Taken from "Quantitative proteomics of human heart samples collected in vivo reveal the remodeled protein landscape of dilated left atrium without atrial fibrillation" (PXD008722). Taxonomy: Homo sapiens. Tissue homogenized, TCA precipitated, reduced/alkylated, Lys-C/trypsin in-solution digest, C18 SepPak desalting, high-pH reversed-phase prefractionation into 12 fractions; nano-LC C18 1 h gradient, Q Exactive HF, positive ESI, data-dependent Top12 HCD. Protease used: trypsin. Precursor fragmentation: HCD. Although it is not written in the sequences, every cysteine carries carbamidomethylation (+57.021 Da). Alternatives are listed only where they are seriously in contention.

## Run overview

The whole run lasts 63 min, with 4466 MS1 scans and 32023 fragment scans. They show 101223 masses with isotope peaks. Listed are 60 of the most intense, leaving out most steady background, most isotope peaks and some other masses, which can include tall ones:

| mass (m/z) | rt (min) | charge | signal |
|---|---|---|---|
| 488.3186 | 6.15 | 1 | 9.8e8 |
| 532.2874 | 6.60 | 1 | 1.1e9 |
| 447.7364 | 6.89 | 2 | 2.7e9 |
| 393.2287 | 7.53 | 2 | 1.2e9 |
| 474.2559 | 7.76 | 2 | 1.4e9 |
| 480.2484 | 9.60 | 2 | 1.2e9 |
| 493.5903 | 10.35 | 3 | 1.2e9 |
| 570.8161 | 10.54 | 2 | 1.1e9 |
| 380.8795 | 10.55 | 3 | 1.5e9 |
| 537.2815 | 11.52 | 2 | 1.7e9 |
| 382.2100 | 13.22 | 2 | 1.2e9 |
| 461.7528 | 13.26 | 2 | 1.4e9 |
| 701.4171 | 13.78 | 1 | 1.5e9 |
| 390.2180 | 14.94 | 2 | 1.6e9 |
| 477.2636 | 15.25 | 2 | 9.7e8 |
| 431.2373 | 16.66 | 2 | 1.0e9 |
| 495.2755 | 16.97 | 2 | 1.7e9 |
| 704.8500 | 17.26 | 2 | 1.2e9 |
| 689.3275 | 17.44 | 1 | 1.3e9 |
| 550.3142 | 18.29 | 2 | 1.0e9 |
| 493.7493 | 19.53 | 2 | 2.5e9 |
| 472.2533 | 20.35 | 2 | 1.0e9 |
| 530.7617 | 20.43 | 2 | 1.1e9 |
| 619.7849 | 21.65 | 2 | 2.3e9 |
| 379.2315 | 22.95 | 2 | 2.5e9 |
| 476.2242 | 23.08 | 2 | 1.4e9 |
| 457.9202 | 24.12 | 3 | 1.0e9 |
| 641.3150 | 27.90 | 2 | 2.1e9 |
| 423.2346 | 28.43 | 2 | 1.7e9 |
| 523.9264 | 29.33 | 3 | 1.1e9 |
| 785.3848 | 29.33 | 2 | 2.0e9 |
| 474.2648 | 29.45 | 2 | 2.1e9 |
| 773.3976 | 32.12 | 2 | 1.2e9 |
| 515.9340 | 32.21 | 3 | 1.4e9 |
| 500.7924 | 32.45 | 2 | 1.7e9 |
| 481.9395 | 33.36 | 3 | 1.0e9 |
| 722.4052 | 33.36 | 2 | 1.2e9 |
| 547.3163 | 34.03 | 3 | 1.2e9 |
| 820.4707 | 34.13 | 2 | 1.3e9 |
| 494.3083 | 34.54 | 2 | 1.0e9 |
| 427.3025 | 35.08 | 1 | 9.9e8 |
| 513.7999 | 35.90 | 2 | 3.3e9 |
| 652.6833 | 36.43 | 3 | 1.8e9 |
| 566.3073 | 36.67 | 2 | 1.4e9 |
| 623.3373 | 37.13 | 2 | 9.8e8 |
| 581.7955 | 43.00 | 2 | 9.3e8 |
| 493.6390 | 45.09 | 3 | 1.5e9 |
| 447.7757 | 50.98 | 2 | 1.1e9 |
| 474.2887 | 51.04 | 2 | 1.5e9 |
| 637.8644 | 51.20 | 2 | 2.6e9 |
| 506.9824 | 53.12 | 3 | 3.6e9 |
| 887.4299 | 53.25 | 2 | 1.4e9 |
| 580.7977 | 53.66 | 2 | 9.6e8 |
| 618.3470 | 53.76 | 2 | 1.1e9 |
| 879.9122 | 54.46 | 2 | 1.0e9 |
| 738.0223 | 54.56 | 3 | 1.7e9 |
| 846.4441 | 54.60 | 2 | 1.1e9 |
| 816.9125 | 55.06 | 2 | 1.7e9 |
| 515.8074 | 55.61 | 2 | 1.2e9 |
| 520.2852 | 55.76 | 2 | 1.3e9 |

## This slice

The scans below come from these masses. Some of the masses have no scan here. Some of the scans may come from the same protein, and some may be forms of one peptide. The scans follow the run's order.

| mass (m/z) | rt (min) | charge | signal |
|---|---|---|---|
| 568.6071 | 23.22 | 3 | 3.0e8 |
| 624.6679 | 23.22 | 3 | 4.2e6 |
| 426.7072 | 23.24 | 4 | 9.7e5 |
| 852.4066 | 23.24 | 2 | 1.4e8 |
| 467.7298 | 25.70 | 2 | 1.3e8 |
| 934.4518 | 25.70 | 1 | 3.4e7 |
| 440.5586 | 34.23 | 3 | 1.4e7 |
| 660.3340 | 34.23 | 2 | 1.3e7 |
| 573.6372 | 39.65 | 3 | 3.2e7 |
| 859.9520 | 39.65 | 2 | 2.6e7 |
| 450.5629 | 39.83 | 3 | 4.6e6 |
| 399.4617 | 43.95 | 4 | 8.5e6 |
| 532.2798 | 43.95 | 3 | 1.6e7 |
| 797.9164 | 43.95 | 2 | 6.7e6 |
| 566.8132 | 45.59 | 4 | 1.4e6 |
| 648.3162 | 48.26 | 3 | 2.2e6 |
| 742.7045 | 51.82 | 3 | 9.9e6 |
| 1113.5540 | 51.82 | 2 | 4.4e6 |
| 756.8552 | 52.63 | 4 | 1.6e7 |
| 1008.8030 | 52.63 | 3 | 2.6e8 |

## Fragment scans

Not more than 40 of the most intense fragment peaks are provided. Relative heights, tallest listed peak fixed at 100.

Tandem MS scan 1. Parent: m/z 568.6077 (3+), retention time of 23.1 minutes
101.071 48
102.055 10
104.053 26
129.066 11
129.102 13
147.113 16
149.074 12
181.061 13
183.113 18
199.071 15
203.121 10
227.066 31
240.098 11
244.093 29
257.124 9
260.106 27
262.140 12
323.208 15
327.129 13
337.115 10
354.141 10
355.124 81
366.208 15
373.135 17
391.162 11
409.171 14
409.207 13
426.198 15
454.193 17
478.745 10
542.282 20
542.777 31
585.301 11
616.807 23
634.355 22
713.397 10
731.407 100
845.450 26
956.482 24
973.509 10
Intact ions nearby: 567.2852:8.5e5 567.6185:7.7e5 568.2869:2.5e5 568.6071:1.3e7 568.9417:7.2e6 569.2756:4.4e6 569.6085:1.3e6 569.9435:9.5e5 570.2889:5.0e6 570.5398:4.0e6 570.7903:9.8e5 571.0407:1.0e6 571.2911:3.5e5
ID: EDQVMQQNPPKFDK
Chance of being right: 0.99
Next best: none in contention
From: Myosin-7 (MYH7, P12883)
Ion assignments:
imm Q	101.071
a(1)	102.055
imm M	104.053
y(1)-H2O	129.102
y(1)	147.113
b(2)-H2O	227.066
internal DQ	244.093
internal QQ	257.124
internal MQ	260.106
y(2)	262.140
internal PPK	323.208
b(3)-H2O	355.124
y(6)++	366.208
b(3)	373.135
y(3)	409.207
b(4)-H2O	454.193
y(8)-NH3++	478.745
y(9)-H2O++	542.282
y(9)-NH3++	542.777
internal PPKFD	585.301
y(10)++	616.807
y(5)	634.355
y(6)-H2O	713.397
y(6)	731.407
y(7)	845.450
y(8)-NH3	956.482
y(8)	973.509

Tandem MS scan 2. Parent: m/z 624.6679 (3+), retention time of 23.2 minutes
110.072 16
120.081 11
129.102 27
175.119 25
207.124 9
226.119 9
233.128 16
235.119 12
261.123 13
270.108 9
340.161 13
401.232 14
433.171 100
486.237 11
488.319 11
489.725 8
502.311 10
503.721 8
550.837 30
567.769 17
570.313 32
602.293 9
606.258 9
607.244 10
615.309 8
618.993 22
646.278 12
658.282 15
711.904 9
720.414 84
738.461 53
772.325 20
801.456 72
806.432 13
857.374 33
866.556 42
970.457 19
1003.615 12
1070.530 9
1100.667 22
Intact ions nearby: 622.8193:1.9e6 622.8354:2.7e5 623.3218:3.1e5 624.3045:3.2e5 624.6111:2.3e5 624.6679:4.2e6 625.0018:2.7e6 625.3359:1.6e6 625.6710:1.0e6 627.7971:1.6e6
ID: LFDNHLGKSANFQKPR
Chance of being right: 0.60
Next best: none in contention
From: Myosin-7 (MYH7, P12883), if the peptide is right
Ion assignments:
imm H	110.072
imm F	120.081
y(1)	175.119
prec-NH3+++	618.993
y(14)++	806.432

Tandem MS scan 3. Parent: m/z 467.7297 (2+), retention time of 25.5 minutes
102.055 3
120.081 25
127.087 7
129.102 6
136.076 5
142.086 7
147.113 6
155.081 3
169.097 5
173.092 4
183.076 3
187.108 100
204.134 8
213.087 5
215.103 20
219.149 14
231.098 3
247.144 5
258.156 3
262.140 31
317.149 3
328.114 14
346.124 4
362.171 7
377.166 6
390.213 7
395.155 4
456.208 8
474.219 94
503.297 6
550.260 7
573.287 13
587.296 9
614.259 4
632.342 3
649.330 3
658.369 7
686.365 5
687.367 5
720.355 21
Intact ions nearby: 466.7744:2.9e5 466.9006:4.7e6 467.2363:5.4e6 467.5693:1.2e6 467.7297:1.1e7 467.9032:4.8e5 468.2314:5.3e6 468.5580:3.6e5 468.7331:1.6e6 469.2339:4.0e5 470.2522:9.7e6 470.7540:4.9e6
ID: DVFVPDDK
Chance of being right: 0.99
Next best: none in contention
From: Myosin-7 (MYH7, P12883)
Ion assignments:
imm F	120.081
y(1)-H2O	129.102
y(1)	147.113
a(2)	187.108
internal PD	213.087
b(2)	215.103
internal VF-CO	219.149
internal VF	247.144
y(2)	262.140
internal PDD	328.114
b(3)	362.171
y(3)	377.166
y(4)-H2O	456.208
y(4)	474.219
y(5)	573.287
y(6)	720.355

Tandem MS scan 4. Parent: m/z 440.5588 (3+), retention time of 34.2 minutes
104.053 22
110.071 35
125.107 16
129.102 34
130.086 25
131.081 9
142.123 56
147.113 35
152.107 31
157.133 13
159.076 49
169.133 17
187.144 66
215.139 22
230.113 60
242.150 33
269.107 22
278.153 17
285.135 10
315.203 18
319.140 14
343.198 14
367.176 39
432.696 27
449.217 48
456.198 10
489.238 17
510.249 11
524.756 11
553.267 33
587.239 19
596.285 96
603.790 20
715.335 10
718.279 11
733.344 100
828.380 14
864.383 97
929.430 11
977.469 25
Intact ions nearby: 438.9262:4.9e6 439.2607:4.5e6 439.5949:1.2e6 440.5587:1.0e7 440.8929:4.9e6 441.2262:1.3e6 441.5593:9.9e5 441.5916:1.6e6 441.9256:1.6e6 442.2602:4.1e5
ID: LTGAIMHFGNMK
Chance of being right: 0.99
Next best: none in contention
From: Myosin-7 (MYH7, P12883) (or a close relative)
Ion assignments:
imm M	104.053
imm H	110.071
y(1)-H2O	129.102
y(1)-NH3	130.086
internal TG-CO	131.081
y(1)	147.113
internal TG	159.076
a(2)	187.144
b(2)	215.139
internal TGA	230.113
internal GAI	242.150
internal MH	269.107
y(2)	278.153
internal HF	285.135
a(4)	315.203
internal FGN	319.140
b(4)	343.198
y(6)++	367.176
y(7)++	432.696
y(4)	449.217
internal HFGN	456.198
y(8)++	489.238
y(9)++	524.756
y(10)++	553.267
y(5)	596.285
y(11)++	603.790
y(6)	733.344
y(7)	864.383
y(8)	977.469

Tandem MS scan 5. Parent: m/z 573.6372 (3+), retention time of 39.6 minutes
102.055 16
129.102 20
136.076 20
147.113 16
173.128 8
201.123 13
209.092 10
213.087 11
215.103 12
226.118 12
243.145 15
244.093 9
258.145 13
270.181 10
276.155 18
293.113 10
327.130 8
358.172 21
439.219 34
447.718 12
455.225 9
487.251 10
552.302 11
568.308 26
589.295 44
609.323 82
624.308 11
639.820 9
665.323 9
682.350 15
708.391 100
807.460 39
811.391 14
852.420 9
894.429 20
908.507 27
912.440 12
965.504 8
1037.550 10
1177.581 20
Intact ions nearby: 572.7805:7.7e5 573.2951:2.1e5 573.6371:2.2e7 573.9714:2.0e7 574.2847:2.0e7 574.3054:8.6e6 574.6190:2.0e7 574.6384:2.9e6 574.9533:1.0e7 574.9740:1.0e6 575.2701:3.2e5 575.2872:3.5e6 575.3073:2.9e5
ID: NKDPLNETVVGLYQ[Deamidated]K
Chance of being right: 0.99
Next best: none in contention
From: Myosin-7 (MYH7, P12883) (or a close relative)
Ion assignments:
imm E	102.055
y(1)-H2O	129.102
imm Y	136.076
y(1)	147.113
internal TV-CO	173.128
internal TV	201.123
internal DP	213.087
b(2)-NH3	226.118
b(2)	243.145
internal NE	244.093
y(2)-H2O	258.145
internal VGL	270.181
y(2)	276.155
internal YQ[Deamidated]	293.113
b(3)	358.172
y(3)	439.219
b(8)-H2O++	447.718
b(4)	455.225
y(4)	552.302
b(5)	568.308
y(5)	609.323
b(6)-NH3	665.323
b(6)	682.350
y(6)	708.391
y(7)	807.460
b(7)	811.391
b(8)-H2O	894.429
y(8)	908.507
b(8)	912.440
y(9)	1037.550

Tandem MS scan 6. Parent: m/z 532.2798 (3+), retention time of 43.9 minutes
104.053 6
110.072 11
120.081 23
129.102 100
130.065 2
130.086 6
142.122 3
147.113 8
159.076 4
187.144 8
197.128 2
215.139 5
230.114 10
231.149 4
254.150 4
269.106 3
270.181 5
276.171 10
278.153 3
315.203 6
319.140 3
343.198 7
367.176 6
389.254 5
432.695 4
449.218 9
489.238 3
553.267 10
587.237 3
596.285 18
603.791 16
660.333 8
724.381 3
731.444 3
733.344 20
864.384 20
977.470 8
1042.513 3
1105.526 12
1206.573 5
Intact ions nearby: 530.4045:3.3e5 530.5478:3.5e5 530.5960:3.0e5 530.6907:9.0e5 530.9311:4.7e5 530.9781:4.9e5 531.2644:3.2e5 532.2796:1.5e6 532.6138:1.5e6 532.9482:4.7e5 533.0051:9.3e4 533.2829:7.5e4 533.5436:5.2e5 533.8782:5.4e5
Against scan 4, the neutral mass is about 275.16 Da heavier. Shared peaks include scan 4's b(2), b(4) and y(1).
ID: LTGAIMHFGNMKFK
Chance of being right: 0.90
Next best: none in contention
From: Myosin-7 (MYH7, P12883) (or a close relative)
Ion assignments:
imm M	104.053
imm H	110.072
imm F	120.081
y(1)-H2O	129.102
y(1)-NH3	130.086
y(1)	147.113
a(2)	187.144
b(2)-H2O	197.128
b(2)	215.139
internal TGA	230.114
b(3)-H2O	254.150
y(2)-H2O	276.171
a(4)	315.203
internal FGN	319.140
b(4)	343.198
b(7)	724.381
b(10)	1042.513

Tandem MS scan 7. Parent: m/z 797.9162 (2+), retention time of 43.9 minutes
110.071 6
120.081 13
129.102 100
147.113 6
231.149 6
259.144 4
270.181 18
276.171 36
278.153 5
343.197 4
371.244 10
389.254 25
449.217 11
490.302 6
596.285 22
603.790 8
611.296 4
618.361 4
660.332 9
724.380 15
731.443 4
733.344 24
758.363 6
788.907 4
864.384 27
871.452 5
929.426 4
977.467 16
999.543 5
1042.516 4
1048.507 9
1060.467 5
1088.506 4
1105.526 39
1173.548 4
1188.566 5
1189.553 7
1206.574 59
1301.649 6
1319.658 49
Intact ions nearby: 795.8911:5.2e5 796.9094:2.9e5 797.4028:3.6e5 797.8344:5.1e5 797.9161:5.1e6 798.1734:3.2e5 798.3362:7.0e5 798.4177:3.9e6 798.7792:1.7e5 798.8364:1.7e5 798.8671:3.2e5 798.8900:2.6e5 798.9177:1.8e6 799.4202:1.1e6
The same neutral mass as scan 6, in a different charge state and at about the same time. The peaks in common include scan 6's b(4), b(7), b(10) and y(1).
ID: LTGAIMHFGNMKFK
Chance of being right: 0.90
Next best: none in contention
From: Myosin-7 (MYH7, P12883) (or a close relative)
Ion assignments:
imm H	110.071
imm F	120.081
y(1)-H2O	129.102
y(1)	147.113
y(2)-H2O	276.171
b(4)	343.197
b(7)	724.380
prec-H2O++	788.907
b(8)	871.452
b(10)	1042.516
b(11)	1173.548
b(12)	1301.649

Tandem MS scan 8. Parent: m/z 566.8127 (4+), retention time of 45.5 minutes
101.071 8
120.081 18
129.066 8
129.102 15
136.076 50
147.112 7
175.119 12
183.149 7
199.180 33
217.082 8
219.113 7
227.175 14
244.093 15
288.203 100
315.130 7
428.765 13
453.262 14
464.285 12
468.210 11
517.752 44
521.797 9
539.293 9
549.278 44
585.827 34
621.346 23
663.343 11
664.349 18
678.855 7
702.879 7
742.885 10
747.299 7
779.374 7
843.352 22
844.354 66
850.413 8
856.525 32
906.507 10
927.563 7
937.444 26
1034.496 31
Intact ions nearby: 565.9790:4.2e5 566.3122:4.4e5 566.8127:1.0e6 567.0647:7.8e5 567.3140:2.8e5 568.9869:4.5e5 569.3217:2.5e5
ID: LLSTLFANYAGADAPIEKGKGK
Chance of being right: 0.90
Next best: none in contention
From: Myosin-7 (MYH7, P12883)
Ion assignments:
imm F	120.081
y(1)-H2O	129.102
imm Y	136.076
y(1)	147.112
a(2)	199.180
b(2)	227.175
internal GAD	244.093
internal AGAD	315.130
y(8)++	428.765
y(9)++	464.285
y(10)++	521.797
y(12)++	585.827
y(13)++	621.346
y(14)++	702.879
y(8)	856.525
y(9)	927.563

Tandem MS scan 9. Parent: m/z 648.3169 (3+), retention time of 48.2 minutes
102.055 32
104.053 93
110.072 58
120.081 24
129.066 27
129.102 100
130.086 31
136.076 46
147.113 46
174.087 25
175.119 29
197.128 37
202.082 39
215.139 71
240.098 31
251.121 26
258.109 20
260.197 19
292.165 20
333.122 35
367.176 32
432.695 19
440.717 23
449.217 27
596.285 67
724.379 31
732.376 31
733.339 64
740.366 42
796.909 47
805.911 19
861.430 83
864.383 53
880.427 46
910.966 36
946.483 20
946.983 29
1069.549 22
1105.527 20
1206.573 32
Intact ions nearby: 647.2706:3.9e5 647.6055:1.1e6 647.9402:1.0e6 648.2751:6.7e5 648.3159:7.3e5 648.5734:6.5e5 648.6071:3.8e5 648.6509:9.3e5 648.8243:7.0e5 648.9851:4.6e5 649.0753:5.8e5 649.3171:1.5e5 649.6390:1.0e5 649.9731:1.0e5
Relative to scan 4, this peptide measures about 623.27 Da heavier. Shared peaks include that scan's y(1), y(4), y(5), y(6), y(6)++, y(7) and y(7)++.
ID: NSMYKLTGAIMHFGNMK
Chance of being right: 0.99
Next best: none in contention
From: Myosin-7 (MYH7, P12883)
Ion assignments:
imm M	104.053
imm H	110.072
imm F	120.081
internal GA	129.066
y(1)-H2O	129.102
y(1)-NH3	130.086
imm Y	136.076
y(1)	147.113
a(2)	174.087
internal LT-H2O	197.128
b(2)	202.082
internal LT	215.139
internal YK	292.165
b(3)	333.122
y(6)++	367.176
y(7)++	432.695
y(4)	449.217
y(5)	596.285
y(13)++	724.379
y(6)	733.339
y(14)-H2O++	796.909
y(14)++	805.911
y(7)	864.383
y(10)	1105.527
y(11)	1206.573

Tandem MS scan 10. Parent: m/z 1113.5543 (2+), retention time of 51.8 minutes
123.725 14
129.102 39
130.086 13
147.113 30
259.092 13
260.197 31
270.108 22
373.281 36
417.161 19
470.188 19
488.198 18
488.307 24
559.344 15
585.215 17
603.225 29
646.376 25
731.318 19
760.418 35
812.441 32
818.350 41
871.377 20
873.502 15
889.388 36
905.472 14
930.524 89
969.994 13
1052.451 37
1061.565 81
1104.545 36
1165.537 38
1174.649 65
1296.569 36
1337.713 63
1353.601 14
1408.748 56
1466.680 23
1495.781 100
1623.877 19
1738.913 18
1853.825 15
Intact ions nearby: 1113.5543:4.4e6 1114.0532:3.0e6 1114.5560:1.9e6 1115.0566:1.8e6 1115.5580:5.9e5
ID: GTEEADKSAYLMGLNSADLLK
Chance of being right: 0.99
Next best: none in contention
From: Myosin-7 (MYH7, P12883)
Ion assignments:
y(1)-H2O	129.102
y(1)-NH3	130.086
y(1)	147.113
internal EE	259.092
y(2)	260.197
b(3)-H2O	270.108
y(3)	373.281
b(4)	417.161
b(5)-H2O	470.188
b(5)	488.198
y(4)	488.307
y(5)	559.344
b(6)-H2O	585.215
b(6)	603.225
y(6)	646.376
b(7)	731.318
y(7)	760.418
y(15)++	812.441
b(8)	818.350
b(9)-H2O	871.377
y(8)	873.502
b(9)	889.388
y(17)++	905.472
y(9)	930.524
y(18)++	969.994
b(10)	1052.451
y(10)	1061.565
prec-H2O++	1104.545
b(11)	1165.537
y(11)	1174.649
b(12)	1296.569
y(12)	1337.713
b(13)	1353.601
y(13)	1408.748
b(14)	1466.680
y(14)	1495.781
y(15)	1623.877
y(16)	1738.913
b(18)	1853.825

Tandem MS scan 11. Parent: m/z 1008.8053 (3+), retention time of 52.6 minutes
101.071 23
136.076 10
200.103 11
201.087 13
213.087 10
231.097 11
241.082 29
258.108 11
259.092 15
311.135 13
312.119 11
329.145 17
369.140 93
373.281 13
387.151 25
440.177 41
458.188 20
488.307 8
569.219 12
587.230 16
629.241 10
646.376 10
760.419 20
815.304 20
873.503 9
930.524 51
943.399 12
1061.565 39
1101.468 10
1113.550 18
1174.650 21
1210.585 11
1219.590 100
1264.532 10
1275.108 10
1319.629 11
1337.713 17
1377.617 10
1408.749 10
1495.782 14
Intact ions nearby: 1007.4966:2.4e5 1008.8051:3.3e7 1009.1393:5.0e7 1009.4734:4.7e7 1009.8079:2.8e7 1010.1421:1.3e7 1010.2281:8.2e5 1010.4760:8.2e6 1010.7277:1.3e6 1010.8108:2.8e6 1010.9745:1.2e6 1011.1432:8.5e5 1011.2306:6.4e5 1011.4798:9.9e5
Compared with scan 10, the neutral mass is about 798.30 Da heavier. The peaks in common include scan 10's y(7), y(8), y(9), y(10), y(11), y(12), y(13) and y(14).
ID: EEQAEPDGTEEADKSAYLMGLNSADLLK
Chance of being right: 0.99
Next best: none in contention
From: Myosin-7 (MYH7, P12883)
Ion assignments:
imm Q	101.071
imm Y	136.076
internal QA	200.103
internal AE	201.087
internal PD	213.087
a(2)	231.097
b(2)-H2O	241.082
internal EQ	258.108
b(2)	259.092
internal EQA-H2O	311.135
internal EQA	329.145
b(3)-H2O	369.140
y(3)	373.281
b(3)	387.151
b(4)-H2O	440.177
b(4)	458.188
y(4)	488.307
b(5)-H2O	569.219
b(5)	587.230
internal PDGTEE	629.241
y(6)	646.376
y(7)	760.419
y(8)	873.503
y(9)	930.524
y(10)	1061.565
y(21)++	1113.550
y(11)	1174.650
y(23)-H2O++	1210.585
y(23)++	1219.590
y(24)-H2O++	1275.108
y(25)++	1319.629
y(12)	1337.713
y(13)	1408.749
y(14)	1495.782

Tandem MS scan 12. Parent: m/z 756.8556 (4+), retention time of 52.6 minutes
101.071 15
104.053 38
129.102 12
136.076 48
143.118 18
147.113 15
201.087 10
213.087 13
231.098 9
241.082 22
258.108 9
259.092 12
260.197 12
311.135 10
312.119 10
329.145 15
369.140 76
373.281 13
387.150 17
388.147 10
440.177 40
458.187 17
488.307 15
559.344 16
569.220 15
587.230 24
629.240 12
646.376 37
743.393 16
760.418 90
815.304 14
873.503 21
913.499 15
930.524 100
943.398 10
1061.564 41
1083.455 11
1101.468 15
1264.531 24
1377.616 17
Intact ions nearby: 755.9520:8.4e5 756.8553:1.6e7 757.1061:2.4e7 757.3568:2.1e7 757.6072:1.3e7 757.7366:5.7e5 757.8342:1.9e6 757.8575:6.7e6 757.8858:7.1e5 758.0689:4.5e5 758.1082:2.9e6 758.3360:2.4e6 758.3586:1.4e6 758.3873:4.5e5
The same neutral mass as scan 11, in a different charge state and at about the same time. The peaks in common include that scan's b(5), y(3), y(4), y(6), y(7), y(8), y(9) and y(10).
ID: EEQAEPDGTEEADKSAYLMGLNSADLLK
Chance of being right: 0.99
Next best: none in contention
From: Myosin-7 (MYH7, P12883)
Ion assignments:
imm Q	101.071
imm M	104.053
y(1)-H2O	129.102
imm Y	136.076
y(1)	147.113
internal AE	201.087
internal PD	213.087
a(2)	231.098
b(2)-H2O	241.082
internal EQ	258.108
b(2)	259.092
y(2)	260.197
internal EQA-H2O	311.135
internal EQA	329.145
b(3)-H2O	369.140
y(3)	373.281
b(3)	387.150
internal NSAD	388.147
b(4)-H2O	440.177
b(4)	458.187
y(4)	488.307
y(5)	559.344
b(5)-H2O	569.220
b(5)	587.230
internal PDGTEE	629.240
y(6)	646.376
y(7)-NH3	743.393
y(7)	760.418
y(8)	873.503
y(9)-NH3	913.499
y(9)	930.524
y(10)	1061.564

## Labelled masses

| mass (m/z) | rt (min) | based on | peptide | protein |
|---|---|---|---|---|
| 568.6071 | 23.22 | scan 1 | EDQVMQQNPPKFDK | MYH7 |
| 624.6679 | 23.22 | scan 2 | LFDNHLGKSANFQKPR (uncertain) | MYH7, if the peptide is right |
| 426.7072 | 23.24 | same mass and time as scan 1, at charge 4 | EDQVMQQNPPKFDK | MYH7 |
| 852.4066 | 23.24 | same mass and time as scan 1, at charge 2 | EDQVMQQNPPKFDK | MYH7 |
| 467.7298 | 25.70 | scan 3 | DVFVPDDK | MYH7 |
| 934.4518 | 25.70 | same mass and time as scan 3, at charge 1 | DVFVPDDK | MYH7 |
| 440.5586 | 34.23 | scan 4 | LTGAIMHFGNMK | MYH7 (or a close relative) |
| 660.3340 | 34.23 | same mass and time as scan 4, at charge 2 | LTGAIMHFGNMK | MYH7 (or a close relative) |
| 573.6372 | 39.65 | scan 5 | NKDPLNETVVGLYQ[Deamidated]K | MYH7 (or a close relative) |
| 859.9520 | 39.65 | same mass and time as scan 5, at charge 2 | NKDPLNETVVGLYQ[Deamidated]K | MYH7 (or a close relative) |
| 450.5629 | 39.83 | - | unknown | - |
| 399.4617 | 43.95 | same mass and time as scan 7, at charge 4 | LTGAIMHFGNMKFK | MYH7 (or a close relative) |
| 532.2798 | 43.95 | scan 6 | LTGAIMHFGNMKFK | MYH7 (or a close relative) |
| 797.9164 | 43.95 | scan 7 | LTGAIMHFGNMKFK | MYH7 (or a close relative) |
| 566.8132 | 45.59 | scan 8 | LLSTLFANYAGADAPIEKGKGK | MYH7 |
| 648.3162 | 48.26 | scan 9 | NSMYKLTGAIMHFGNMK | MYH7 |
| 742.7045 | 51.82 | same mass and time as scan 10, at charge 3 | GTEEADKSAYLMGLNSADLLK | MYH7 |
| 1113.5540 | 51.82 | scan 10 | GTEEADKSAYLMGLNSADLLK | MYH7 |
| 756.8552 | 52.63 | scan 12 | EEQAEPDGTEEADKSAYLMGLNSADLLK | MYH7 |
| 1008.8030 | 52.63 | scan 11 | EEQAEPDGTEEADKSAYLMGLNSADLLK | MYH7 |

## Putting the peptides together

- Scans 1, 3, 4, 5, 6, 7, 8, 9, 10, 11 and 12: 9 peptides of Myosin-7 (MYH7, P12883). These scans cover residues 36-43, 73-86, 347-365, 370-397, 597-611 and 616-637 of its 1935 residues. 3 of the peptides could also come from a close relative. Scan 2 may belong here too.